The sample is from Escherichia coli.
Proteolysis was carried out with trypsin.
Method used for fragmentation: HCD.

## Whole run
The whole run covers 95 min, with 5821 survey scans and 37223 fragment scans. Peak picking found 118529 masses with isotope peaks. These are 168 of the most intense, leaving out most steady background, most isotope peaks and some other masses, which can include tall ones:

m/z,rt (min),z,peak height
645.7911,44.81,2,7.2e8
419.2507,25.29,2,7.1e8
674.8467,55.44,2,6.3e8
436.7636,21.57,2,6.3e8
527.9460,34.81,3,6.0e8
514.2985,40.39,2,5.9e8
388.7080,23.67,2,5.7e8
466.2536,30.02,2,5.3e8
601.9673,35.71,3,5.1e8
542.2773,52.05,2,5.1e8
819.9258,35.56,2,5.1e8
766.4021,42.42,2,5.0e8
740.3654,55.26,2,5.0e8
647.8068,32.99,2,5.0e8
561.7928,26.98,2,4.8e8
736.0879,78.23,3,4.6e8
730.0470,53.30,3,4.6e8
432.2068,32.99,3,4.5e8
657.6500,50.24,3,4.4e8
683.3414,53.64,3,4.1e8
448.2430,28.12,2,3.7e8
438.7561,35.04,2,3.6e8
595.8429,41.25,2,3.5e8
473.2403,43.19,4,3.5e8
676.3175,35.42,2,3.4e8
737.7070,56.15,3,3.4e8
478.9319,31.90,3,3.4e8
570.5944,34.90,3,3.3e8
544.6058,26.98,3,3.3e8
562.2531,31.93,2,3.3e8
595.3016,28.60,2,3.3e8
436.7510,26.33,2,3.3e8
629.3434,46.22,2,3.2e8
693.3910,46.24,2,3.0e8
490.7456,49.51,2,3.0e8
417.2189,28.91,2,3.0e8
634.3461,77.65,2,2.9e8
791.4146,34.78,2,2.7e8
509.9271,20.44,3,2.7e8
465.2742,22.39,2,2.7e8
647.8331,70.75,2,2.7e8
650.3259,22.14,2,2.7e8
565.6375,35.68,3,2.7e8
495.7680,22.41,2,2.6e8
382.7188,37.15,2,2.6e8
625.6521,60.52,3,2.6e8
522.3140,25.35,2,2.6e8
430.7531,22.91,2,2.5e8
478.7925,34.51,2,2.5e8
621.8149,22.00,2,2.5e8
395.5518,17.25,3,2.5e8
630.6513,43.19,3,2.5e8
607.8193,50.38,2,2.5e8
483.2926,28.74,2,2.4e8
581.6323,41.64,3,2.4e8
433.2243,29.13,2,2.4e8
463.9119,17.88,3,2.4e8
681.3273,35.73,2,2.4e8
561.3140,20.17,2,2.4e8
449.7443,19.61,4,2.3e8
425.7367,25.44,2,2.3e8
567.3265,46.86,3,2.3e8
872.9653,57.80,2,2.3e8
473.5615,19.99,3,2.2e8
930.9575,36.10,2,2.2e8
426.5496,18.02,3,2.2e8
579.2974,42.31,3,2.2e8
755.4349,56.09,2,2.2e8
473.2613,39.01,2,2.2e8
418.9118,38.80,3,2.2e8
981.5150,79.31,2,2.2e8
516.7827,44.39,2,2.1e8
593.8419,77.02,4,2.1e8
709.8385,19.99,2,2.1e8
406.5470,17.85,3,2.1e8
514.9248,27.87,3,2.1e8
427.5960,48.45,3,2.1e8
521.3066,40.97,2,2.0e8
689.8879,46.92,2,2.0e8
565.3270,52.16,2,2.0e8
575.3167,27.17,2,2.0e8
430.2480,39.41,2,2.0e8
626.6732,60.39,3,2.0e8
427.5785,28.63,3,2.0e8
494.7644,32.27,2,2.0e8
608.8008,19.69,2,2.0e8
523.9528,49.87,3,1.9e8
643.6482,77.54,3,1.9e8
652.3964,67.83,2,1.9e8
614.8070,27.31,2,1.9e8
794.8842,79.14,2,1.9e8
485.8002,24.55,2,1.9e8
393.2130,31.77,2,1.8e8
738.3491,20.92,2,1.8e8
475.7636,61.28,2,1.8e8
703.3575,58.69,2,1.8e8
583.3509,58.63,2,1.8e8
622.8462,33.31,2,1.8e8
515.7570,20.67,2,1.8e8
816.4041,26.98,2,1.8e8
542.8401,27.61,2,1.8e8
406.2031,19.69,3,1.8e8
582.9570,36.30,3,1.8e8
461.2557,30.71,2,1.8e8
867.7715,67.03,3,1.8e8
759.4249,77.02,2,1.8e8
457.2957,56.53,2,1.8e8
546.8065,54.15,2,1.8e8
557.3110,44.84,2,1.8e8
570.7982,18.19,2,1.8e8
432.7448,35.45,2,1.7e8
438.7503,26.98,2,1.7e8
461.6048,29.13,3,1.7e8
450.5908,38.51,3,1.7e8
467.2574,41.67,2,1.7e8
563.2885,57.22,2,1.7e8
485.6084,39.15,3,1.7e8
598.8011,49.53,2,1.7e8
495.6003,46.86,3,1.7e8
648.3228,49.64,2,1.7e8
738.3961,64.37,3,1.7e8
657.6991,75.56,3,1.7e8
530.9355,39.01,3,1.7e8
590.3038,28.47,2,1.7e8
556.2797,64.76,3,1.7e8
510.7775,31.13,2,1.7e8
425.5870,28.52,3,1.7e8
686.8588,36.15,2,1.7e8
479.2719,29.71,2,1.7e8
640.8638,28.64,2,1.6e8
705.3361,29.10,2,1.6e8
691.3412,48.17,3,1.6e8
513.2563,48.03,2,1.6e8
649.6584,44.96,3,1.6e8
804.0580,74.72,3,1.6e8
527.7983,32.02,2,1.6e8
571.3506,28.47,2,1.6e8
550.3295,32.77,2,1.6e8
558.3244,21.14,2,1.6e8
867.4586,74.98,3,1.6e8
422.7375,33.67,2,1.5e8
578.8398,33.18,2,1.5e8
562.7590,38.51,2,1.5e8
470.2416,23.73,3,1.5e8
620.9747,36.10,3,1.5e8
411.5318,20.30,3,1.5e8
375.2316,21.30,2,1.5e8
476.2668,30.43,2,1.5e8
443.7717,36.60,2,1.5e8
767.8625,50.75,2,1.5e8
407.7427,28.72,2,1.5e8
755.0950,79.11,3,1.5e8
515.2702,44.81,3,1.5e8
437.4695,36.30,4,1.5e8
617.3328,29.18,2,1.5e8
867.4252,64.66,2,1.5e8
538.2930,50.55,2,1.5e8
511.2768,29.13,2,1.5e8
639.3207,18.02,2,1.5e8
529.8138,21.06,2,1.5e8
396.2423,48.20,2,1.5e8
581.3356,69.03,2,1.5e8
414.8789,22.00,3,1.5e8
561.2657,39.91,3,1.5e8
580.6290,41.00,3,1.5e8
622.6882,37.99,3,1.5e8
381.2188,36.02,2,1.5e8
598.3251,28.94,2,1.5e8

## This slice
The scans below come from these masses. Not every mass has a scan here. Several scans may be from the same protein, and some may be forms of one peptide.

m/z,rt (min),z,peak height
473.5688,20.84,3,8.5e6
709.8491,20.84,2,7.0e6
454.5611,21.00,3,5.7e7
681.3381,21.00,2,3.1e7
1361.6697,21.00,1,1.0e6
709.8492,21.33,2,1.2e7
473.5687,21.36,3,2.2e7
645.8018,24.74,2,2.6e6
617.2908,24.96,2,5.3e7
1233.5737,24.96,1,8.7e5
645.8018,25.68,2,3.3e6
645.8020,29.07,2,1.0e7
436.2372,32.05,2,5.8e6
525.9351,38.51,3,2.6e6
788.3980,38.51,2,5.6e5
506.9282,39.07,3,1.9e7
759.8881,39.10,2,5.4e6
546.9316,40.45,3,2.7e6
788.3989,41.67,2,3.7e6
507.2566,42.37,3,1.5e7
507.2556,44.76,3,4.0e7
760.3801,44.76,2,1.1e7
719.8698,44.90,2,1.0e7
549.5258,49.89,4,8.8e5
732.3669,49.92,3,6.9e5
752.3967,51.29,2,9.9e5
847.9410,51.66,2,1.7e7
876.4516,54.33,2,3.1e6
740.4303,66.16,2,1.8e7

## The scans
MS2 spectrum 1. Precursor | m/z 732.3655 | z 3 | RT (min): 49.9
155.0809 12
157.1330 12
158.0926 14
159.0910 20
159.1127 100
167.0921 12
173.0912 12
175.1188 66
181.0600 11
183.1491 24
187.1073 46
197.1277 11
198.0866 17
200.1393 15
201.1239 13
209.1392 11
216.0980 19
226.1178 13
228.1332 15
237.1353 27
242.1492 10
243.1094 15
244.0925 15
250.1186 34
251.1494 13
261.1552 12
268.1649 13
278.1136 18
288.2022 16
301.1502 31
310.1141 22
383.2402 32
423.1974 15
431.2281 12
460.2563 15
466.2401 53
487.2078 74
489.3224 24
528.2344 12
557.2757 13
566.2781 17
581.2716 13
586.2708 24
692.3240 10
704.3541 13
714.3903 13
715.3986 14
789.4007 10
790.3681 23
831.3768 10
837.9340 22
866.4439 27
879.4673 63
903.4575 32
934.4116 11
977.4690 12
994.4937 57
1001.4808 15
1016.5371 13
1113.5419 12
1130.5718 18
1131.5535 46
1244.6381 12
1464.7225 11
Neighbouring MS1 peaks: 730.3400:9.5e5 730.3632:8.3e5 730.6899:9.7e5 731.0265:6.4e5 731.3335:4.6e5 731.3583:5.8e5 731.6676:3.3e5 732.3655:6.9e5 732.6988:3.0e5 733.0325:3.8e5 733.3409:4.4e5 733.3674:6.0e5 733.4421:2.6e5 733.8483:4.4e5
Peptide candidates:
  SVNYGPLGYIHN(deam)GKIDYQR, 99%
From: L-asparaginase 2 (ansB, P00805)
Ion assignments:
y1 175.1188
y3 466.2401
y4 581.2716
y7 879.4673
y8 994.4937
y9 1131.5535
y9^2 566.2781
y10 1244.6381
y11^2 704.3541
y12 1464.7225
y13^2 789.4007
y14^2 837.9340
y15^2 866.4439
b2 187.1073
b3 301.1502
y1-NH3 158.0926
y7-H2O^2 431.2281
y8-NH3 977.4690
y9-H2O 1113.5419
y9-H2O^2 557.2757
a2 159.1127
int. GP 155.0809
int. NY-CO 250.1186
int. IH 251.1494
int. GPL 268.1649
int. NY 278.1136
int. HN(deam)G 310.1141
int. IHN(deam)G 423.1974

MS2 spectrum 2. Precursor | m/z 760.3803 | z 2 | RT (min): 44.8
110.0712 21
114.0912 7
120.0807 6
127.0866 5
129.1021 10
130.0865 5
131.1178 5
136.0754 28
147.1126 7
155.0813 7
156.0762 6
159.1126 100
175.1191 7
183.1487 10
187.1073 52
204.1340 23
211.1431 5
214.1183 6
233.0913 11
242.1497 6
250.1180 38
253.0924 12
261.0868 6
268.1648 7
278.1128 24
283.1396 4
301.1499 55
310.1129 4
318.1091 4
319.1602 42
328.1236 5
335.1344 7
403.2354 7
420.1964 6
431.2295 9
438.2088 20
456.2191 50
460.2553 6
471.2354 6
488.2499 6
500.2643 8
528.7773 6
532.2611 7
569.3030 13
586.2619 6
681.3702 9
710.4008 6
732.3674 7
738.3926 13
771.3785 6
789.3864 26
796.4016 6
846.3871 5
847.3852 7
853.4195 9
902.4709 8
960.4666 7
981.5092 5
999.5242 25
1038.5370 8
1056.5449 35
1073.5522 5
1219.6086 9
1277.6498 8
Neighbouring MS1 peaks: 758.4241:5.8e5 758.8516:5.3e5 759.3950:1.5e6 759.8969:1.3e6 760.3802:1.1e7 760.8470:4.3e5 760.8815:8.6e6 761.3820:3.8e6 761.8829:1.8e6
Against scan 1, the neutral mass is about 675.33 Da lighter. The peaks in common include that scan's b2 and b3. Moved by the same mass: that scan's y7 to 204.1340 (y2 here), y8 to 319.1602 (y3 here), y9 to 456.2191 (y4 here), y10 to 569.3030 (y5 here), y12 to 789.3864 (y7 here).
Peptide candidates:
  SVNYGPLGYIHN(deam)GK, 99%
From: L-asparaginase 2 (ansB, P00805)
Ion assignments:
y1 147.1126
y2 204.1340
y3 319.1602
y4 456.2191
y5 569.3030
y6 732.3674
y7 789.3864
y8 902.4709
y9 999.5242
y9^2 500.2643
y10 1056.5449
y10^2 528.7773
y11 1219.6086
b2 187.1073
b3 301.1499
y1-H2O 129.1021
y1-NH3 130.0865
y4-H2O 438.2088
b3-H2O 283.1396
a2 159.1126
int. GP-CO 127.0866
int. GP 155.0813
int. PL-CO 183.1487
int. PL 211.1431
int. VN 214.1183
int. NY-CO 250.1180
int. HN(deam) 253.0924
int. GPL 268.1648
int. NY 278.1128
int. HN(deam)G 310.1129
int. NYG 335.1344
int. YGPL 431.2295
int. GYIH 471.2354
int. PLGYIH 681.3702
immonium H 110.0712
immonium Y 136.0754

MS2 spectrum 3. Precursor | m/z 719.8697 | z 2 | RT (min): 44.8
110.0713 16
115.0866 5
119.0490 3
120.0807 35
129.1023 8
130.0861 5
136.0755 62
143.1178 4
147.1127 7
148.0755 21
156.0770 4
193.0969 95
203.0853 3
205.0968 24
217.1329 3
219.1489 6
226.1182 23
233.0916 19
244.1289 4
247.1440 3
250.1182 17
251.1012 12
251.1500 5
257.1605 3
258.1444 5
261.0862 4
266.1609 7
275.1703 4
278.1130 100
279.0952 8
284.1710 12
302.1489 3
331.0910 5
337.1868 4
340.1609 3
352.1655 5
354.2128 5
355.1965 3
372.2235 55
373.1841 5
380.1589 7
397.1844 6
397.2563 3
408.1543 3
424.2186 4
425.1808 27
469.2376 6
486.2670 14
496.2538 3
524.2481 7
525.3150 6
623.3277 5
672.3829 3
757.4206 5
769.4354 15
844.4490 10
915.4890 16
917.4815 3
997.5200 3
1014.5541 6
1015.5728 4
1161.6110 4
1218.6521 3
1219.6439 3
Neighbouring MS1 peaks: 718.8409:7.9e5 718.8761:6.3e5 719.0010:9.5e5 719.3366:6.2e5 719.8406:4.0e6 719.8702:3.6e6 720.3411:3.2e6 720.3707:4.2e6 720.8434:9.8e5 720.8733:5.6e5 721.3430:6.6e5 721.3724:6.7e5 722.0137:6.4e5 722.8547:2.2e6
Peptide candidates:
  (cam)-YGFVASGTLNPQK, 85%
From: L-asparaginase 2 (ansB, P00805)
Ion assignments:
y1 147.1127
y2 275.1703
y3 372.2235
y4 486.2670
y7 757.4206
y8 844.4490
y9 915.4890
y10 1014.5541
y11 1161.6110
y12 1218.6521
b2 278.1130
b3 425.1808
b4 524.2481
y1-H2O 129.1023
y1-NH3 130.0861
y2-H2O 257.1605
y2-NH3 258.1444
y3-H2O 354.2128
y3-NH3 355.1965
y4-NH3 469.2376
y10-NH3 997.5200
a1 193.0969
a2 250.1182
a3 397.1844
a4 496.2538
int. GF 205.0968
int. FV-CO 219.1489
int. PQ 226.1182
int. FV 247.1440
int. NPQ 340.1609
immonium F 120.0807
immonium Y 136.0755

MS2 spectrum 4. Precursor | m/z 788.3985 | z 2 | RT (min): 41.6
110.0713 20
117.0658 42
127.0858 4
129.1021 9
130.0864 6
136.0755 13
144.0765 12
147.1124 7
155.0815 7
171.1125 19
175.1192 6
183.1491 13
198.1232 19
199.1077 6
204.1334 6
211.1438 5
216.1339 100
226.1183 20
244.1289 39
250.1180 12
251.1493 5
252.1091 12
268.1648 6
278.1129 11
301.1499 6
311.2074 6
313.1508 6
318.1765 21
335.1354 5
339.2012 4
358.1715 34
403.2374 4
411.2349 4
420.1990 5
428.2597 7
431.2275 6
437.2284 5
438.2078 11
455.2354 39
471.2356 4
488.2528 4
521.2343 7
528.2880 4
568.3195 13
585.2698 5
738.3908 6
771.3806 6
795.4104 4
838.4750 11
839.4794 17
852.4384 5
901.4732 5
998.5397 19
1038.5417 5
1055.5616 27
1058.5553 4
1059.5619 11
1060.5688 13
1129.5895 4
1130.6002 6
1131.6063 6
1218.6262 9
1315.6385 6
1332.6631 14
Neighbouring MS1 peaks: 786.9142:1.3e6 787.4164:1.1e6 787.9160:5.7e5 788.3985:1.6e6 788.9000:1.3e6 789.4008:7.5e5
Against scan 2, this peptide measures about 56.04 Da heavier. Recurring here: scan 2's y1 and y2. Shifted by that mass, divided by the ion's charge: that scan's y9 to 1055.5616 (y10 here), y9^2 to 528.2880 (y10^2 here).
Peptide candidates:
  (cam)-SVNYGPLGYIHNGK, 70%
From: L-asparaginase 2 (ansB, P00805), if the peptide is right
Ion assignments:
y1 147.1124
y2 204.1334
y3 318.1765
y4 455.2354
y5 568.3195
y9 998.5397
y10 1055.5616
y10^2 528.2880
y11 1218.6262
y12 1332.6631
b2 244.1289
b3 358.1715
b4 521.2343
y1-H2O 129.1021
y1-NH3 130.0864
y3-NH3 301.1499
y4-NH3 438.2078
y10-NH3 1038.5417
y12-NH3 1315.6385
b2-H2O 226.1183
a1 117.0658
a2 216.1339
int. GP-CO 127.0858
int. GP 155.0815
int. LG 171.1125
int. PL-CO 183.1491
int. PL 211.1438
int. NY-CO 250.1180
int. IH 251.1493
int. HN 252.1091
int. GPL 268.1648
int. NY 278.1129
int. NYG 335.1354
int. YGPL 431.2275
int. GYIH 471.2356
immonium H 110.0713
immonium Y 136.0755

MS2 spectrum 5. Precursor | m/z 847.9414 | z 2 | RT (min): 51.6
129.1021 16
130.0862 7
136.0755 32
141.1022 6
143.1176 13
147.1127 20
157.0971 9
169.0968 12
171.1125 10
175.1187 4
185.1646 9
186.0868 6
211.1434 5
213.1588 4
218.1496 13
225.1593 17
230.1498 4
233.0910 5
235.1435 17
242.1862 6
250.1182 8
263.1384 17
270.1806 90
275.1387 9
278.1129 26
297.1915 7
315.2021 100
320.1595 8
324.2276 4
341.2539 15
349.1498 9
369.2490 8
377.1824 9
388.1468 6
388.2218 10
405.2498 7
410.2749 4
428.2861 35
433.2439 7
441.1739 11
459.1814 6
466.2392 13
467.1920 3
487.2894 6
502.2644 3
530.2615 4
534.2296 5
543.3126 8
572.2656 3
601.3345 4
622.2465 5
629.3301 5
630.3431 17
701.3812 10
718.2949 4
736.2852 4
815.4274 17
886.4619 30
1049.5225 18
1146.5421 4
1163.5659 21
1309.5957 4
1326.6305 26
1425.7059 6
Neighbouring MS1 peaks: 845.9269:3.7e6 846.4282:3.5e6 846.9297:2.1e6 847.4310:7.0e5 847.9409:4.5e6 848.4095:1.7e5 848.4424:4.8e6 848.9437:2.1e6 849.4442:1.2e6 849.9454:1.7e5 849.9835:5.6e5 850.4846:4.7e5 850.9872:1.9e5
Peptide candidates:
  VGIVYNYANASDLPAK, 99%
From: L-asparaginase 2 (ansB, P00805)
Ion assignments:
y1 147.1127
y2 218.1496
y3 315.2021
y4 428.2861
y5 543.3126
y6 630.3431
y7 701.3812
y8 815.4274
y9 886.4619
y10 1049.5225
y11 1163.5659
y12 1326.6305
y13 1425.7059
b2 157.0971
b3 270.1806
b4 369.2490
y1-NH3 130.0862
y3-H2O 297.1915
y4-H2O 410.2749
y11-NH3 1146.5421
y12-NH3 1309.5957
b6-NH3 629.3301
a2 129.1021
a3 242.1862
a4 341.2539
int. PA-CO 141.1022
int. GI-CO 143.1176
int. PA 169.0968
int. GI 171.1125
int. IV-CO 185.1646
int. AN 186.0868
int. LP 211.1434
int. IV 213.1588
int. VY-CO 235.1435
int. YN-CO 250.1182
int. VY 263.1384
int. YN 278.1129
int. NYA 349.1498
int. VYN 377.1824
int. NASD 388.1468
int. GIVY 433.2439
int. YNY 441.1739
immonium Y 136.0755

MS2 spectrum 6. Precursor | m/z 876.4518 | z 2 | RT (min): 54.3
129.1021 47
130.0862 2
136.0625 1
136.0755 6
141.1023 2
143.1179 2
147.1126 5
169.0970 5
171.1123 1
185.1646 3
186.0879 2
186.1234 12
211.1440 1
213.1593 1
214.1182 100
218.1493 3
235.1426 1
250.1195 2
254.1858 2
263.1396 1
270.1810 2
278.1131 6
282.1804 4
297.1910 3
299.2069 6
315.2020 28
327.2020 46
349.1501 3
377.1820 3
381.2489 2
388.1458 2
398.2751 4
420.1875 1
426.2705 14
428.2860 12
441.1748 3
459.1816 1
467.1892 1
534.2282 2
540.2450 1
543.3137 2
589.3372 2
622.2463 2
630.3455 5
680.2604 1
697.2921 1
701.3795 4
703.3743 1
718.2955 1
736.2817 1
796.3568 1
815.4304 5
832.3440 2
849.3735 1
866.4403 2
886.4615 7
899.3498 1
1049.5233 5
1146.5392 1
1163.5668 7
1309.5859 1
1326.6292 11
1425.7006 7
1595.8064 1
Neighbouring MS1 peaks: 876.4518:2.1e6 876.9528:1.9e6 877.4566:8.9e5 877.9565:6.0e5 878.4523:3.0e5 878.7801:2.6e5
Against scan 5, this peptide measures about 57.02 Da heavier. Shared peaks include that scan's y6, y7, y8, y9, y10, y11, y12 and y13. Moved by the same mass: scan 5's b2 to 214.1182, b3 to 327.2020, b4 to 426.2705.
Peptide candidates:
  (cam)-VGIVYNYANASDLPAK, 90%
From: L-asparaginase 2 (ansB, P00805)
Ion assignments:
y1 147.1126
y2 218.1493
y3 315.2020
y4 428.2860
y5 543.3137
y6 630.3455
y7 701.3795
y8 815.4304
y9 886.4615
y10 1049.5233
y11 1163.5668
y12 1326.6292
y13 1425.7006
y15 1595.8064
b2 214.1182
b3 327.2020
b4 426.2705
b5 589.3372
b6 703.3743
b7 866.4403
y1-NH3 130.0862
y3-H2O 297.1910
y11-NH3 1146.5392
a1 129.1021
a2 186.1234
a3 299.2069
a4 398.2751
int. PA-CO 141.1023
int. GI-CO 143.1179
int. PA 169.0970
int. GI 171.1123
int. IV-CO 185.1646
int. AN 186.0879
int. LP 211.1440
int. IV 213.1593
int. VY-CO 235.1426
int. YN-CO 250.1195
int. VY 263.1396
int. GIV 270.1810
int. YN 278.1131
int. LPA 282.1804
int. NYA 349.1501
int. VYN 377.1820
int. NASD 388.1458
int. YANA 420.1875
int. YNY 441.1748
int. VYNY 540.2450
immonium Y 136.0755

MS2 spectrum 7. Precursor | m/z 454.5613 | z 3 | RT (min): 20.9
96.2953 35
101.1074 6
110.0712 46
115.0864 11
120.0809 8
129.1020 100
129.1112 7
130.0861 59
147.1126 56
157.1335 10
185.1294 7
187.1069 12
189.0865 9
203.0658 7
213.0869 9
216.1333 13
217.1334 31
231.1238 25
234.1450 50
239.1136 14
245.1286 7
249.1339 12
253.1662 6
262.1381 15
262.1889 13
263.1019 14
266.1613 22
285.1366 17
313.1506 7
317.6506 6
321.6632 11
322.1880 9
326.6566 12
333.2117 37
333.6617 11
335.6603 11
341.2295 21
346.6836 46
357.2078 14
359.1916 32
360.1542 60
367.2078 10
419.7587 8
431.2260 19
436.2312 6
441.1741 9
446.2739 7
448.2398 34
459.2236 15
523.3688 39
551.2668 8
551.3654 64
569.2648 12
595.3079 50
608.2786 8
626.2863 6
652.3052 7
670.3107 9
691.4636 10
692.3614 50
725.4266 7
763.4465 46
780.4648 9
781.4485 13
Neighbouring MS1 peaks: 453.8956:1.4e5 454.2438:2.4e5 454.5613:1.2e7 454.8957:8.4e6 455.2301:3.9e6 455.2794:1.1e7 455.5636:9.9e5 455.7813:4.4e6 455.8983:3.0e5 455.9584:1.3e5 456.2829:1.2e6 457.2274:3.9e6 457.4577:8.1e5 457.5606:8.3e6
Peptide candidates:
  KHTSDTPFDVSK, 99%
From: L-asparaginase 2 (ansB, P00805)
Ion assignments:
y1 147.1126
y2 234.1450
y3 333.2117
y4 448.2398
y5 595.3079
y6 692.3614
y6^2 346.6836
b2 266.1613
b3 367.2078
b5 569.2648
b5^2 285.1366
b6 670.3107
b6^2 335.6603
b11^2 608.2786
y1-H2O 129.1020
y1-NH3 130.0861
y2-H2O 216.1333
b2-NH3 249.1339
b4-H2O 436.2312
b6-H2O 652.3052
b6-H2O^2 326.6566
a1 101.1074
int. VS 187.1069
int. TS 189.0865
int. SD 203.0658
int. PF-CO 217.1334
int. HT 239.1136
int. PF 245.1286
int. FD 263.1019
int. PFD 360.1542
int. HTSD 441.1741
int. PFDV 459.2236
immonium H 110.0712
immonium F 120.0809

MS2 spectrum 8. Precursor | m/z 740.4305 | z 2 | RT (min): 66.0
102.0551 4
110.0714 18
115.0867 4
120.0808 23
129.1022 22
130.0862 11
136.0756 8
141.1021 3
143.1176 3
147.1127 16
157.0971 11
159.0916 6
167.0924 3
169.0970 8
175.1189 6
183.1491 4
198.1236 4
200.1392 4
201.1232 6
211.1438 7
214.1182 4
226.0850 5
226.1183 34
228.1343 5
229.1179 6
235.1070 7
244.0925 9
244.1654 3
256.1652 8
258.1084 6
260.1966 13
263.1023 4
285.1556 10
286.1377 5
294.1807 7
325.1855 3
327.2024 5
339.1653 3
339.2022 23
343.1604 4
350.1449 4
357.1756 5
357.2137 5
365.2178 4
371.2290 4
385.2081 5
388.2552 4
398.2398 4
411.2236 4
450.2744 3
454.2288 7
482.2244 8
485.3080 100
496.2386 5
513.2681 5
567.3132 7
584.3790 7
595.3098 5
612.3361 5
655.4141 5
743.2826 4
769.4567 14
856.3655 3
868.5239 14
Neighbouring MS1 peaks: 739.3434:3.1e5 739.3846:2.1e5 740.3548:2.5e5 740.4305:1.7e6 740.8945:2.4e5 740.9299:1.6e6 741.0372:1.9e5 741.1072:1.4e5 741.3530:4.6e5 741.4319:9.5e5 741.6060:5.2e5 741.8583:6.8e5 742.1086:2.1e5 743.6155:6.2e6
Peptide candidates:
  VGVENLVNAVPQLK, 99%
From: L-asparaginase 2 (ansB, P00805)
Ion assignments:
y1 147.1127
y2 260.1966
y3 388.2552
y4 485.3080
y5 584.3790
y6 655.4141
y7 769.4567
y8 868.5239
b2 157.0971
b3 256.1652
b4 385.2081
b6 612.3361
y1-NH3 130.0862
y3-NH3 371.2290
b5-NH3 482.2244
b6-NH3 595.3098
a2 129.1022
a4 357.2137
int. PQ-CO 198.1236
int. NL-CO 200.1392
int. VE-CO 201.1232
int. VN 214.1182
int. PQ 226.1183
int. NL 228.1343
int. VE 229.1179
int. EN 244.0925
int. VNA 285.1556
int. GVE 286.1377
int. VPQ 325.1855
int. NLV 327.2024
int. ENL-H2O 339.1653
int. PQL 339.2022
int. VEN 343.1604
int. ENL 357.1756
int. LVNA 398.2398
immonium E 102.0551

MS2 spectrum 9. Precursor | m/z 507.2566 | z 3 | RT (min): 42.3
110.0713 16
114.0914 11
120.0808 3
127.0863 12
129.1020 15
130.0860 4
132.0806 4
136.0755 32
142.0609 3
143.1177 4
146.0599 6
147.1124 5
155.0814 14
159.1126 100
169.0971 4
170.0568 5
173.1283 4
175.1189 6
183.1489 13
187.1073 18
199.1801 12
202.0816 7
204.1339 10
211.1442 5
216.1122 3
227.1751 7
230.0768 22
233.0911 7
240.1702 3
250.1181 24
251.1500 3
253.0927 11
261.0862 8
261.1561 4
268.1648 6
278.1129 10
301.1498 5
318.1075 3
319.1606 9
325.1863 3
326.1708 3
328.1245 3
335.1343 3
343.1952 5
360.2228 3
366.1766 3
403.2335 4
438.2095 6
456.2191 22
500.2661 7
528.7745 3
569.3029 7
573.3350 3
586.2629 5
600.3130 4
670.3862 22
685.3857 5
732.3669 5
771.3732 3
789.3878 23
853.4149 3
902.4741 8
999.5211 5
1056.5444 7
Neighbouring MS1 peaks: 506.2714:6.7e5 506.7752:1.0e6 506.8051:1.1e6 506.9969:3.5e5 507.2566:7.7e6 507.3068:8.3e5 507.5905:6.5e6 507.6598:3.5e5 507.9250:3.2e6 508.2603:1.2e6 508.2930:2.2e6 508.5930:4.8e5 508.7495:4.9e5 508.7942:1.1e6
The same neutral mass as scan 2, in a different charge state, but 2 min earlier. Recurring here: that scan's y5, y6, y7, y8, y9, y9^2, y10 and y10^2.
Peptide candidates:
  SVNYGPLGYIHN(deam)GK, 99%
From: L-asparaginase 2 (ansB, P00805)
Ion assignments:
y1 147.1124
y2 204.1339
y3 319.1606
y4 456.2191
y5 569.3029
y6 732.3669
y7 789.3878
y8 902.4741
y9 999.5211
y9^2 500.2661
y10 1056.5444
y10^2 528.7745
b2 187.1073
b3 301.1498
y1-H2O 129.1020
y1-NH3 130.0860
y4-H2O 438.2095
b2-H2O 169.0971
a2 159.1126
int. GP-CO 127.0863
int. GP 155.0814
int. PL-CO 183.1489
int. PL 211.1442
int. NY-CO 250.1181
int. IH 251.1500
int. HN(deam) 253.0927
int. GPL 268.1648
int. NY 278.1129
int. GPLG 325.1863
int. NYG 335.1343
int. IHN(deam) 366.1766
immonium H 110.0713
immonium Y 136.0755

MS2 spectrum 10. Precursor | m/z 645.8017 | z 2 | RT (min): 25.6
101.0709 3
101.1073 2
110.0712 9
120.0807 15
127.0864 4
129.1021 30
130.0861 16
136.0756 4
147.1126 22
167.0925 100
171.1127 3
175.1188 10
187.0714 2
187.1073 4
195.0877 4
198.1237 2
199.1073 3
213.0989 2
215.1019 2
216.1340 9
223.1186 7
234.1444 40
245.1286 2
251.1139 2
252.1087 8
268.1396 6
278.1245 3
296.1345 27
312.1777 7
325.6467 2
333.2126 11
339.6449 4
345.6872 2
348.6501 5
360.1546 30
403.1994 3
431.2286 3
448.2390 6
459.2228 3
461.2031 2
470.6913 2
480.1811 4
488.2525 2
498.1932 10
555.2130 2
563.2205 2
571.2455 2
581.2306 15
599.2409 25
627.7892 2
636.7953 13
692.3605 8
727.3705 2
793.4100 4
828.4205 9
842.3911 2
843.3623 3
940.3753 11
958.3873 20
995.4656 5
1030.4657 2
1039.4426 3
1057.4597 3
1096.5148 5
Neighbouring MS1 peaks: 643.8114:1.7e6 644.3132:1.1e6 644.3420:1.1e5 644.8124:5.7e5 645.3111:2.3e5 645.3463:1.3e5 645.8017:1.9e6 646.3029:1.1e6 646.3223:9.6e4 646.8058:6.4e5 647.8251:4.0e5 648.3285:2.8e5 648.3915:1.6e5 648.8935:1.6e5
Relative to scan 7, the neutral mass is about 71.07 Da lighter. Recurring here: that scan's y1, y2, y3, y4 and y6. Moved by the same mass: scan 7's b2 to 195.0877 (b1 here), b3 to 296.1345 (b2 here), b5 to 498.1932 (b4 here), b6 to 599.2409 (b5 here).
Peptide candidates:
  (cam)-HTSDTPFDVSK, 65%
  H(cam)TSDTPFDVSK, 20%
Too few site-determining ions to place the modification firmly.
From: L-asparaginase 2 (ansB, P00805)
Ion assignments for the leading candidate:
y1 147.1126
y2 234.1444
y3 333.2126
y4 448.2390
y6 692.3605
y7 793.4100
y9 995.4656
y10 1096.5148
b1 195.0877
b2 296.1345
b4 498.1932
b5 599.2409
b6^2 348.6501
b7 843.3623
b8 958.3873
b9 1057.4597
y1-H2O 129.1021
y1-NH3 130.0861
y2-H2O 216.1340
b2-H2O 278.1245
b4-H2O 480.1811
b5-H2O 581.2306
b6-H2O^2 339.6449
b8-H2O 940.3753
b8-H2O^2 470.6913
b9-H2O 1039.4426
a1 167.0925
a2 268.1396
a5 571.2455
precursor-H2O^2 636.7953
int. TP-CO 171.1127
int. VS 187.1073
int. TP 199.1073
int. DV 215.1019
int. PF 245.1286
int. PFD 360.1546
int. PFDV 459.2228
int. DTPF 461.2031
immonium K 101.1073
immonium H 110.0712
immonium F 120.0807

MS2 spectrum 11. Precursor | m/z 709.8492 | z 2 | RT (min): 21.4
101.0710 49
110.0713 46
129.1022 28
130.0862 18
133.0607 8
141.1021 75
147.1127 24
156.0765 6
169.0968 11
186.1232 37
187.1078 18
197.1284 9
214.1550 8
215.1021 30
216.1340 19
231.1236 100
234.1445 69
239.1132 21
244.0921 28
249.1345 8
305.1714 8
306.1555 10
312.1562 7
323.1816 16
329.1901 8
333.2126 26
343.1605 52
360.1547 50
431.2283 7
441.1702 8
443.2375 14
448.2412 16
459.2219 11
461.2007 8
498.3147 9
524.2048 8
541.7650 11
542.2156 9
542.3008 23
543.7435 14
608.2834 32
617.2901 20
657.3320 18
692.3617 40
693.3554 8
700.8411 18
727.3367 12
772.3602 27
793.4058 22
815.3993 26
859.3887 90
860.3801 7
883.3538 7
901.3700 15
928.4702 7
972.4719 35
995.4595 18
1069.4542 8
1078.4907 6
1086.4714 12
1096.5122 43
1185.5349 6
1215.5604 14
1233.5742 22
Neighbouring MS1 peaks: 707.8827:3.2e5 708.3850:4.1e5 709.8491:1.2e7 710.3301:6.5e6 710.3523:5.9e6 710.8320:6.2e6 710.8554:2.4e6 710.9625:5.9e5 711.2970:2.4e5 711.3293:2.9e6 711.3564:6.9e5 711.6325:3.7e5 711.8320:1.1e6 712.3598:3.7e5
Against scan 7, the neutral mass is about 57.02 Da heavier. Shared peaks include that scan's y1, y2, y3, y4 and y6. Moved by the same mass: scan 7's b2 to 323.1816, b6 to 727.3367.
Peptide candidates:
  (cam)-KHTSDTPFDVSK, 85%
  K(cam)HTSDTPFDVSK, 5%
Too few site-determining ions to place the modification firmly.
From: L-asparaginase 2 (ansB, P00805)
Ion assignments for the leading candidate:
y1 147.1127
y2 234.1445
y3 333.2126
y4 448.2412
y6 692.3617
y7 793.4058
y9 995.4595
y10 1096.5122
y11 1233.5742
y11^2 617.2901
b1 186.1232
b2 323.1816
b6 727.3367
b9 1086.4714
b9^2 543.7435
y1-H2O 129.1022
y1-NH3 130.0862
y2-H2O 216.1340
y10-H2O 1078.4907
y11-H2O 1215.5604
b2-H2O 305.1714
b2-NH3 306.1555
b5-H2O 608.2834
b9-NH3 1069.4542
precursor-H2O^2 700.8411
int. VS-H2O 169.0968
int. VS 187.1078
int. DV 215.1021
int. HT 239.1132
int. PFD 360.1547
int. HTSD 441.1702
int. PFDV 459.2219
int. DTPF 461.2007
immonium H 110.0713

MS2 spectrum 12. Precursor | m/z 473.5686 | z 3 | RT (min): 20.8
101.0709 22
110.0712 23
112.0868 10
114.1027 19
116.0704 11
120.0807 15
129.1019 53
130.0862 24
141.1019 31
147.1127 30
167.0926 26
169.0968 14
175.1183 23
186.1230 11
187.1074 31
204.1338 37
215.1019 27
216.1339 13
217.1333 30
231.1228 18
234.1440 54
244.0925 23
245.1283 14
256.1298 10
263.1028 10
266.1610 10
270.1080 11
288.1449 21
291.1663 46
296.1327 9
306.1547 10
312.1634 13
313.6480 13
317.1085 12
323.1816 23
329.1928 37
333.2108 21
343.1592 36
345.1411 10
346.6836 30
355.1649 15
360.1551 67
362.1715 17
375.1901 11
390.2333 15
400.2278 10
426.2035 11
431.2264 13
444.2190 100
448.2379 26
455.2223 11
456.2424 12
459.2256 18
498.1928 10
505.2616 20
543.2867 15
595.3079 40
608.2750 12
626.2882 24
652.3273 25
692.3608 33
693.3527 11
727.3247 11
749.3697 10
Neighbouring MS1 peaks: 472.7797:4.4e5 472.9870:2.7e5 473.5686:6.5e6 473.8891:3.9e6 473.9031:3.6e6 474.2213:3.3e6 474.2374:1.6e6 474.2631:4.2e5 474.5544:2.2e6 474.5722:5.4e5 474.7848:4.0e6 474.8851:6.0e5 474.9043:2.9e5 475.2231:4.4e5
Same neutral mass as scan 11, in a different charge state. Recurring here: that scan's b1, b2, b6, y1, y2, y3, y4 and y6.
Peptide candidates:
  (cam)-KHTSDTPFDVSK, 85%
From: L-asparaginase 2 (ansB, P00805)
Ion assignments:
y1 147.1127
y2 234.1440
y3 333.2108
y4 448.2379
y5 595.3079
y6 692.3608
y6^2 346.6836
b1 186.1230
b2 323.1816
b4^2 256.1298
b5 626.2882
b5^2 313.6480
b6 727.3247
y1-H2O 129.1019
y1-NH3 130.0862
y2-H2O 216.1339
b2-NH3 306.1547
b5-H2O 608.2750
b6-H2O^2 355.1649
int. PFD 360.1551
int. FDV 362.1715
int. PFDV 459.2256
immonium H 110.0712
immonium F 120.0807

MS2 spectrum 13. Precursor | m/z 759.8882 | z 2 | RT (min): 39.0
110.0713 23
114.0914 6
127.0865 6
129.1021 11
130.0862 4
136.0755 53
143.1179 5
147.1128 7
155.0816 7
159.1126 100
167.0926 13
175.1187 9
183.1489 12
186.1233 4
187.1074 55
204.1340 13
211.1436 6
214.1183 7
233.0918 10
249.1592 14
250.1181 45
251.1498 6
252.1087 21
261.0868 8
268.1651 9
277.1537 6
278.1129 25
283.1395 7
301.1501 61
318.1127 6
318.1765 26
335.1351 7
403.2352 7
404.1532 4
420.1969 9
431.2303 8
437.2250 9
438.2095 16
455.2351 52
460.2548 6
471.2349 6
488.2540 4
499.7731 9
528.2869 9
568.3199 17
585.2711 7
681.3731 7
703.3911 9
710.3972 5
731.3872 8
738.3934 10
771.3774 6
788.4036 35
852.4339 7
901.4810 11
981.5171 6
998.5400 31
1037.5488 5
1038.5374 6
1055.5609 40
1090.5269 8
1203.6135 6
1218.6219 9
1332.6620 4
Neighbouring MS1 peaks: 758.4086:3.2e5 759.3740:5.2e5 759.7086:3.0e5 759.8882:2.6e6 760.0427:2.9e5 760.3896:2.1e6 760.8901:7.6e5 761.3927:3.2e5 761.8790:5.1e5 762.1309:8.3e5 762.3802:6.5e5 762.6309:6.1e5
Relative to scan 2, the neutral mass is about 0.98 Da lighter. Recurring here: scan 2's b2, b3, y1 and y2. Moved by the same mass: scan 2's y3 to 318.1765, y4 to 455.2351, y5 to 568.3199, y6 to 731.3872, y8 to 901.4810.
Peptide candidates:
  SVNYGPLGYIHNGK, 99%
From: L-asparaginase 2 (ansB, P00805)
Ion assignments:
y1 147.1128
y2 204.1340
y3 318.1765
y4 455.2351
y5 568.3199
y6 731.3872
y8 901.4810
y9 998.5400
y9^2 499.7731
y10 1055.5609
y10^2 528.2869
y11 1218.6219
y12 1332.6620
b2 187.1074
b3 301.1501
y1-H2O 129.1021
y1-NH3 130.0862
y2-H2O 186.1233
y4-H2O 437.2250
y4-NH3 438.2095
y9-NH3 981.5171
y10-NH3 1038.5374
b3-H2O 283.1395
a2 159.1126
int. GP-CO 127.0865
int. GP 155.0816
int. PL-CO 183.1489
int. PL 211.1436
int. VN 214.1183
int. YI-CO 249.1592
int. NY-CO 250.1181
int. IH 251.1498
int. HN 252.1087
int. GPL 268.1651
int. YI 277.1537
int. NY 278.1129
int. NYG 335.1351
int. YGPL 431.2303
int. GYIH 471.2349
int. PLGYIH 681.3731
immonium H 110.0713
immonium Y 136.0755

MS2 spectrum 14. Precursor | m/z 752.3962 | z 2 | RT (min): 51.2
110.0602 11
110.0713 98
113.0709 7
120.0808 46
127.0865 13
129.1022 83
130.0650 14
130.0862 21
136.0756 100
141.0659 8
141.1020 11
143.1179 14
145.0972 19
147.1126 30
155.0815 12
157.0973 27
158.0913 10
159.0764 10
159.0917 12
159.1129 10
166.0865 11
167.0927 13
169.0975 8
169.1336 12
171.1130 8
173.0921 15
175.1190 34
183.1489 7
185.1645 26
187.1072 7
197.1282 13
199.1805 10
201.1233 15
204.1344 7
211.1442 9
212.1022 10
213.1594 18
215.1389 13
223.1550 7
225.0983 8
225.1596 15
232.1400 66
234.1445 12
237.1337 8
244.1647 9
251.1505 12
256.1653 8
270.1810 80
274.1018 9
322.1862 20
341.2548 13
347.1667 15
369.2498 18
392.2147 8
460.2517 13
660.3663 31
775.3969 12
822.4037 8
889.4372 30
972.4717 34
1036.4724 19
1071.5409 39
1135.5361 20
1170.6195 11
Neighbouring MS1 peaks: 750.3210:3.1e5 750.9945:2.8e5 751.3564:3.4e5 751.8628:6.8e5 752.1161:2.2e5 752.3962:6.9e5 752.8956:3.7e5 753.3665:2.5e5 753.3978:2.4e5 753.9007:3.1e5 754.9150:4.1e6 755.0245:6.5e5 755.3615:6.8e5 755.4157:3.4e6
Peptide candidates:
  GVLVVM(ox)NDTVLDGR, 99%
From: L-asparaginase 2 (ansB, P00805)
Ion assignments:
y1 175.1190
y2 232.1400
y3 347.1667
y4 460.2517
y6 660.3663
y7 775.3969
y8 889.4372
y9 1036.4724
y10 1135.5361
b2 157.0973
b3 270.1810
b4 369.2498
y1-NH3 158.0913
y9-CH4SO 972.4717
y10-CH4SO 1071.5409
a2 129.1022
a4 341.2548

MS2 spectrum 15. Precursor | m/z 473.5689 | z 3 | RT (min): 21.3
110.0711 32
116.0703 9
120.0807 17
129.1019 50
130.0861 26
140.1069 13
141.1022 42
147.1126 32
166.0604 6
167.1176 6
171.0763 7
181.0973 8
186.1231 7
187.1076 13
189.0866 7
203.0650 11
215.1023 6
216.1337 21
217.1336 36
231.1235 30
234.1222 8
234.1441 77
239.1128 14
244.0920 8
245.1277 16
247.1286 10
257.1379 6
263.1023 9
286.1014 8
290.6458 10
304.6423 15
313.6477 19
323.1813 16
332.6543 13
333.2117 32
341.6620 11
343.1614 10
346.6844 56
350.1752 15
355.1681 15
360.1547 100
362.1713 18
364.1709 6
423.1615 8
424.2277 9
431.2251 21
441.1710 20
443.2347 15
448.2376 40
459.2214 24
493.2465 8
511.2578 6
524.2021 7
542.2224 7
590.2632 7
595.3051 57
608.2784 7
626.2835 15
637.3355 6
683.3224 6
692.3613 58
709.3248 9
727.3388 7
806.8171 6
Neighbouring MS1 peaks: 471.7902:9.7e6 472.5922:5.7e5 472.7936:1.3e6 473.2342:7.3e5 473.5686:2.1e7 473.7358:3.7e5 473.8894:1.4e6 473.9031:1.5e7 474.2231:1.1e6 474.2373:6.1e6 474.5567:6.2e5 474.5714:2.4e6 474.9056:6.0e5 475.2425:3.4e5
Same precursor as scan 12. Recurring here: that scan's b6, y1, y2, y3, y4, y5, y6 and y6^2.
Peptide candidates:
  (cam)-KHTSDTPFDVSK, 70%
From: L-asparaginase 2 (ansB, P00805), if the peptide is right
Ion assignments:
y1 147.1126
y2 234.1441
y3 333.2117
y4 448.2376
y5 595.3051
y6 692.3613
y6^2 346.6844
b1 186.1231
b2 323.1813
b3 424.2277
b4 511.2578
b5 626.2835
b5^2 313.6477
b6 727.3388
b6^2 364.1709
y1-H2O 129.1019
y1-NH3 130.0861
y2-H2O 216.1337
b4-H2O 493.2465
b4-H2O^2 247.1286
b5-H2O 608.2784
b5-H2O^2 304.6423
b6-H2O 709.3248
b6-H2O^2 355.1681
int. TS-H2O 171.0763
int. VS 187.1076
int. TS 189.0866
int. SD 203.0650
int. DV 215.1023
int. PF-CO 217.1336
int. HT 239.1128
int. PF 245.1277
int. FD 263.1023
int. PFD 360.1547
int. FDV 362.1713
int. HTSD 441.1710
int. PFDV 459.2214
immonium H 110.0711
immonium F 120.0807

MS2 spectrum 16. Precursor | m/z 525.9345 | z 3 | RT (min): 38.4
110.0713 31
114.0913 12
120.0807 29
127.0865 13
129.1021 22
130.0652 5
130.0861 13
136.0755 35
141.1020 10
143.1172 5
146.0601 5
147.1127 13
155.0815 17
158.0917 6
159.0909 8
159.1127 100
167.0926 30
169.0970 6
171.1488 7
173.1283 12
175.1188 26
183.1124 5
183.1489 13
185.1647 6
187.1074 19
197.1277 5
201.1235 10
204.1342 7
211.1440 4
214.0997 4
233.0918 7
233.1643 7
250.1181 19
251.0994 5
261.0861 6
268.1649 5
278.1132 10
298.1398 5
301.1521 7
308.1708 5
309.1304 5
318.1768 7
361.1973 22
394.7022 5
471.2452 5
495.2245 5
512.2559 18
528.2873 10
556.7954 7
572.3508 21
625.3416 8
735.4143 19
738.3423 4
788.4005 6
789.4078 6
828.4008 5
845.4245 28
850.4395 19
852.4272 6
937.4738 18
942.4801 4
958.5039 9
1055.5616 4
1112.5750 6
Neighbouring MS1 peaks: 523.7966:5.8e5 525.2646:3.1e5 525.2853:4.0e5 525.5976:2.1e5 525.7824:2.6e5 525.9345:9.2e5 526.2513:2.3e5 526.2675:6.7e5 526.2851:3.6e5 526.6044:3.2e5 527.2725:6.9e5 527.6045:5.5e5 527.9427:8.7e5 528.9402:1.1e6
Against scan 13, this peptide measures about 57.02 Da heavier. Recurring here: scan 13's b2, b3, y1, y2 and y3. Shifted by that mass, divided by the ion's charge: that scan's y4 to 512.2559, y5 to 625.3416, y8 to 958.5039, y9 to 1055.5616, y9^2 to 528.2873.
Peptide candidates:
  SVNYGPLGYIH(cam)NGK, 90%
From: L-asparaginase 2 (ansB, P00805)
Ion assignments:
y1 147.1127
y2 204.1342
y3 318.1768
y4 512.2559
y5 625.3416
y6^2 394.7022
y7 845.4245
y8 958.5039
y9 1055.5616
y9^2 528.2873
y10 1112.5750
y10^2 556.7954
b2 187.1074
b3 301.1521
b8 788.4005
y1-H2O 129.1021
y1-NH3 130.0861
y7-NH3 828.4008
y8-NH3^2 471.2452
b2-H2O 169.0970
a2 159.1127
int. GP-CO 127.0865
int. GP 155.0815
int. PL-CO 183.1489
int. PL 211.1440
int. NY-CO 250.1181
int. GPL 268.1649
int. NY 278.1132
int. IH(cam) 308.1708
int. H(cam)N 309.1304
immonium H 110.0713
immonium Y 136.0755

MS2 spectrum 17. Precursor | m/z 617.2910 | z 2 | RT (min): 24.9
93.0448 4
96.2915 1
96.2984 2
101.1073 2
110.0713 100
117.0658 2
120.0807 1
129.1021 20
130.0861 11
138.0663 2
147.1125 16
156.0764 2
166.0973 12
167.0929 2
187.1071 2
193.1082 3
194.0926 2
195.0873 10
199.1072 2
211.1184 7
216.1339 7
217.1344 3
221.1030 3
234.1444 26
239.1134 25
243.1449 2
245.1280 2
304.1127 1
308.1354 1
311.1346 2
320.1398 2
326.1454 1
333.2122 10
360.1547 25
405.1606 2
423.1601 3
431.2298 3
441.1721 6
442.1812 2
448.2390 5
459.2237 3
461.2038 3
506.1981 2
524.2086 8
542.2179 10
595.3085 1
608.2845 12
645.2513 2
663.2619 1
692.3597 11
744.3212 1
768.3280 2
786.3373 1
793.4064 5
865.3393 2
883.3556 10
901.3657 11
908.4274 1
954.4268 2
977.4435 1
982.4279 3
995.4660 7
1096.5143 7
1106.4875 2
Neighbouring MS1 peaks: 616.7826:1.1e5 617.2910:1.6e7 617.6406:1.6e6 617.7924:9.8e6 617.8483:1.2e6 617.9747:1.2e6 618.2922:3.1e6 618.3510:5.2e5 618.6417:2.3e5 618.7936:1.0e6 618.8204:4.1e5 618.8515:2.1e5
Against scan 7, the neutral mass is about 128.09 Da lighter. Recurring here: that scan's y1, y2, y3, y4, y5 and y6. Shifted by that mass: that scan's b3 to 239.1134 (b2 here), b5 to 441.1721 (b4 here), b6 to 542.2179 (b5 here).
Peptide candidates:
  HTSDTPFDVSK, 99%
From: L-asparaginase 2 (ansB, P00805)
Ion assignments:
y1 147.1125
y2 234.1444
y3 333.2122
y4 448.2390
y5 595.3085
y6 692.3597
y7 793.4064
y8 908.4274
y9 995.4660
y10 1096.5143
b2 239.1134
b3 326.1454
b4 441.1721
b5 542.2179
b6^2 320.1398
b7 786.3373
b8 901.3657
y1-H2O 129.1021
y1-NH3 130.0861
y2-H2O 216.1339
b2-H2O 221.1030
b3-H2O 308.1354
b4-H2O 423.1601
b5-H2O 524.2086
b6-H2O^2 311.1346
b7-H2O 768.3280
b8-H2O 883.3556
b8-H2O^2 442.1812
b9-H2O 982.4279
a2 211.1184
precursor-H2O^2 608.2845
int. VS 187.1071
int. TP 199.1072
int. PF-CO 217.1344
int. PF 245.1280
int. TSD 304.1127
int. PFD 360.1547
int. TSDT 405.1606
int. PFDV 459.2237
int. DTPF 461.2038
immonium K 101.1073
immonium H 110.0713
immonium F 120.0807

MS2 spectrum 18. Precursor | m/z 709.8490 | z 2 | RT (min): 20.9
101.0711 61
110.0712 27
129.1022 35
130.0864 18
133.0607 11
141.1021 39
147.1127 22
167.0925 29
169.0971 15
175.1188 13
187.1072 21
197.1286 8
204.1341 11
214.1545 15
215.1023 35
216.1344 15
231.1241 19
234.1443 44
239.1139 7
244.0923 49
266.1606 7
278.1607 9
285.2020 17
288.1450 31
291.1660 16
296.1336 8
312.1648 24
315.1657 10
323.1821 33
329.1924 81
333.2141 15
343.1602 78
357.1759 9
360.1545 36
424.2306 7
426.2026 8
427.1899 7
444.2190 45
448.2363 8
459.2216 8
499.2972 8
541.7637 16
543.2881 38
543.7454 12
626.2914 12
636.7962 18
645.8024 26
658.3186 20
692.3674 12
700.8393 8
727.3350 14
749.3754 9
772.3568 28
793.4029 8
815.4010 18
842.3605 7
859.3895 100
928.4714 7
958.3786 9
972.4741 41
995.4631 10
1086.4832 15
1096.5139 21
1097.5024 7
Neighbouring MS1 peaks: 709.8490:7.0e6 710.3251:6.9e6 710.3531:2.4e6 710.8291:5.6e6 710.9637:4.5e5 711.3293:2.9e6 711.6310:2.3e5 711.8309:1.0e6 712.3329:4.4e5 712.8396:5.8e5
The same precursor as scan 11. A modification may sit on another residue here, which would move the fragments between the two sites. Recurring here: scan 11's y1, y2, y3, y4, y6, y7, y9 and y10.
Peptide candidates:
  KH(cam)TSDTPFDVSK, 75%
From: L-asparaginase 2 (ansB, P00805), if the peptide is right
Ion assignments:
y1 147.1127
y2 234.1443
y3 333.2141
y4 448.2363
y6 692.3674
y7 793.4029
y9 995.4631
y10 1096.5139
y11^2 645.8024
b2 323.1821
b3 424.2306
b5 626.2914
b6 727.3350
b9 1086.4832
b9^2 543.7454
b11^2 636.7962
y1-H2O 129.1022
y1-NH3 130.0864
y2-H2O 216.1344
precursor-H2O^2 700.8393
int. PFD 360.1545
int. PFDV 459.2216
immonium H 110.0712

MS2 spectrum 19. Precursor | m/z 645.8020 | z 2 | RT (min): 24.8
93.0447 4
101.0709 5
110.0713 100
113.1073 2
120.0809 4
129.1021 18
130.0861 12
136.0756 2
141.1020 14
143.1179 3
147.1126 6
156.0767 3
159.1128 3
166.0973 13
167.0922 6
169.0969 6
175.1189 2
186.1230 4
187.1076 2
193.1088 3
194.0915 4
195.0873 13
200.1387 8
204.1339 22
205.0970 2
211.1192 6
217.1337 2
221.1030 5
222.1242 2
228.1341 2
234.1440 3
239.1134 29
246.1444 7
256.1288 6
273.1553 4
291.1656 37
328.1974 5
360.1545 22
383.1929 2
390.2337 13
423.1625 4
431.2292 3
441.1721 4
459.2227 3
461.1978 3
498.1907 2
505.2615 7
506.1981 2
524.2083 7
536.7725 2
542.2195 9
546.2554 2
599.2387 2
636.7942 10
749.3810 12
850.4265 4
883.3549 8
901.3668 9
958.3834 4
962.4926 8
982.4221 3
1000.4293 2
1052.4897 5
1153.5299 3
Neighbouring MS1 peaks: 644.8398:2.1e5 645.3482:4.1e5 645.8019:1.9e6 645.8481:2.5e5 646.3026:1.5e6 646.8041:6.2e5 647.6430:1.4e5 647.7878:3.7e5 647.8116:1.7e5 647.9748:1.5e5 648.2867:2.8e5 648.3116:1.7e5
Peptide candidates: no peptide assigned

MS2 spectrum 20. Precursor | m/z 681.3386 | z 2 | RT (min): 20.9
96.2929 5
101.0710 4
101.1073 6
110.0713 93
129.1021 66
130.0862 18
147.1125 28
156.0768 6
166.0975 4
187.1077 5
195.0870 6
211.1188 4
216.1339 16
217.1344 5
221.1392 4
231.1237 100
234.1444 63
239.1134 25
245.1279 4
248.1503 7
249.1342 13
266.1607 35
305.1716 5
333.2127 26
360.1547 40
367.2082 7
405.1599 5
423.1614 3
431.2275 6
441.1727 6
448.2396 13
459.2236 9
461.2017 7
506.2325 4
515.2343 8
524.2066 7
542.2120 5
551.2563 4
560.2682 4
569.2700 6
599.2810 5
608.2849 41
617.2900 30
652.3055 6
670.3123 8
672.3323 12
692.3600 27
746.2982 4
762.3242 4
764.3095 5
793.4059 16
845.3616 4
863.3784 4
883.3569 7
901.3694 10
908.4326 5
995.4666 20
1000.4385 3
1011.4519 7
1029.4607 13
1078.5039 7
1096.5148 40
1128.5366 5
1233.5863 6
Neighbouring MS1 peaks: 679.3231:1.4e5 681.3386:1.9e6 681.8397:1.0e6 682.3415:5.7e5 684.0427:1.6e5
Same neutral mass as scan 7, in a different charge state and at about the same time. Recurring here: scan 7's b5, b6, b11^2, y1, y2, y3, y4 and y6.
Peptide candidates:
  KHTSDTPFDVSK, 99%
From: L-asparaginase 2 (ansB, P00805)
Ion assignments:
y1 147.1125
y2 234.1444
y3 333.2127
y4 448.2396
y6 692.3600
y7 793.4059
y8 908.4326
y9 995.4666
y10 1096.5148
y11^2 617.2900
b2 266.1607
b3 367.2082
b5 569.2700
b6 670.3123
b9 1029.4607
b9^2 515.2343
b10 1128.5366
b11^2 608.2849
y1-H2O 129.1021
y1-NH3 130.0862
y2-H2O 216.1339
y10-H2O 1078.5039
b2-H2O 248.1503
b2-NH3 249.1342
b5-H2O 551.2563
b6-H2O 652.3055
b9-H2O 1011.4519
b9-H2O^2 506.2325
b11-H2O^2 599.2810
a1 101.1073
precursor-H2O^2 672.3323
int. VS 187.1077
int. HT-CO 211.1188
int. PF-CO 217.1344
int. HT 239.1134
int. PF 245.1279
int. PFD 360.1547
int. TSDT 405.1599
int. HTSD 441.1727
int. PFDV 459.2236
int. DTPF 461.2017
immonium H 110.0713

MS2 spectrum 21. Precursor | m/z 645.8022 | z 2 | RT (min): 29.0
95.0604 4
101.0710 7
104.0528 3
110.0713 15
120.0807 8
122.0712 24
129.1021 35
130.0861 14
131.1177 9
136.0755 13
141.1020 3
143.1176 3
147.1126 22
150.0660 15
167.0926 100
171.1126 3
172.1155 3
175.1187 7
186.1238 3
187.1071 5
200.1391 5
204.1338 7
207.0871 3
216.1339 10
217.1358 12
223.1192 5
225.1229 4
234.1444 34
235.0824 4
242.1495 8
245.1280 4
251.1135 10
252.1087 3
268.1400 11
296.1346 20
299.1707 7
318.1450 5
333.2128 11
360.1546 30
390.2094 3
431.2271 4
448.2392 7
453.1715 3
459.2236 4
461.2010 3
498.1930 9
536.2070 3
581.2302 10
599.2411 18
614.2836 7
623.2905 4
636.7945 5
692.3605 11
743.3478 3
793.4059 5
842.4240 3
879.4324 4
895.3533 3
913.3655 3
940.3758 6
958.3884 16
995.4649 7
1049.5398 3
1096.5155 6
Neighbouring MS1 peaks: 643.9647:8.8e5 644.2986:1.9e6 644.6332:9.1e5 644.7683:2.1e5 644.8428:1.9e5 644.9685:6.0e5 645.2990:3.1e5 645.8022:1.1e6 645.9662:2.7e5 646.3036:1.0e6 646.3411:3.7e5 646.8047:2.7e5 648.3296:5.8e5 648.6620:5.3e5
Relative to scan 17, this peptide measures about 57.02 Da heavier. Recurring here: that scan's y1, y2, y3, y4, y6, y7, y9 and y10. Moved by the same mass: that scan's b2 to 296.1346, b4 to 498.1930, b5 to 599.2411, b8 to 958.3884.
Peptide candidates:
  (cam)-HTSDTPFDVSK, 70%
  H(cam)TSDTPFDVSK, 20%
Too few site-determining ions to place the modification firmly.
From: L-asparaginase 2 (ansB, P00805)
Ion assignments for the leading candidate:
y1 147.1126
y2 234.1444
y3 333.2128
y4 448.2392
y6 692.3605
y7 793.4059
y9 995.4649
y10 1096.5155
b2 296.1346
b4 498.1930
b5 599.2411
b8 958.3884
y1-H2O 129.1021
y1-NH3 130.0861
y2-H2O 216.1339
b5-H2O 581.2302
b8-H2O 940.3758
a1 167.0926
a2 268.1400
precursor-H2O^2 636.7945
int. VS 187.1071
int. PF 245.1280
int. PFD 360.1546
int. PFDV 459.2236
int. DTPF 461.2010
immonium H 110.0713
immonium F 120.0807

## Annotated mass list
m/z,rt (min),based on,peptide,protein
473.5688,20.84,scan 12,(cam)-KHTSDTPFDVSK,ansB
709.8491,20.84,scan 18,KH(cam)TSDTPFDVSK (uncertain),"ansB, if the peptide is right"
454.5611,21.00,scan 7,KHTSDTPFDVSK,ansB
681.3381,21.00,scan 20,KHTSDTPFDVSK,ansB
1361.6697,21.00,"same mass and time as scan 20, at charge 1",KHTSDTPFDVSK,ansB
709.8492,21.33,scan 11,(cam)-KHTSDTPFDVSK (site uncertain),ansB
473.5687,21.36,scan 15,(cam)-KHTSDTPFDVSK (uncertain),"ansB, if the peptide is right"
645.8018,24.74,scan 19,unknown,-
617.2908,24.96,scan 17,HTSDTPFDVSK,ansB
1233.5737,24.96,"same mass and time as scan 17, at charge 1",HTSDTPFDVSK,ansB
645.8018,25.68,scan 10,(cam)-HTSDTPFDVSK (site uncertain),ansB
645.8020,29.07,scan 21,(cam)-HTSDTPFDVSK (site uncertain),ansB
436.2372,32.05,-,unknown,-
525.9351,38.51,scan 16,SVNYGPLGYIH(cam)NGK,ansB
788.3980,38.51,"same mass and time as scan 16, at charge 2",SVNYGPLGYIH(cam)NGK,ansB
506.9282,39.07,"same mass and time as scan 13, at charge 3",SVNYGPLGYIHNGK,ansB
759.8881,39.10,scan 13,SVNYGPLGYIHNGK,ansB
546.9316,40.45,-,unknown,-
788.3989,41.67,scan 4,(cam)-SVNYGPLGYIHNGK (uncertain),"ansB, if the peptide is right"
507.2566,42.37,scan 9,SVNYGPLGYIHN(deam)GK,ansB
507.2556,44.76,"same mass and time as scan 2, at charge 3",SVNYGPLGYIHN(deam)GK,ansB
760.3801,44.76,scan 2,SVNYGPLGYIHN(deam)GK,ansB
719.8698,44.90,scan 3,(cam)-YGFVASGTLNPQK,ansB
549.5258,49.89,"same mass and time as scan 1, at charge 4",SVNYGPLGYIHN(deam)GKIDYQR,ansB
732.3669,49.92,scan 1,SVNYGPLGYIHN(deam)GKIDYQR,ansB
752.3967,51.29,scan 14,GVLVVM(ox)NDTVLDGR,ansB
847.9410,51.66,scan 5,VGIVYNYANASDLPAK,ansB
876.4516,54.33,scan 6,(cam)-VGIVYNYANASDLPAK,ansB
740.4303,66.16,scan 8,VGVENLVNAVPQLK,ansB

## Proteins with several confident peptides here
- Scans 1, 2, 3, 5, 6, 7, 8, 9, 10, 11, 12, 13, 14, 16, 17, 20 and 21: 8 peptides of L-asparaginase 2 (ansB, P00805). These scans cover residues 52-65, 167-180, 195-213, 218-229, 236-251 and 311-323 of its 348 residues. Scans 4, 15 and 18 may belong here too.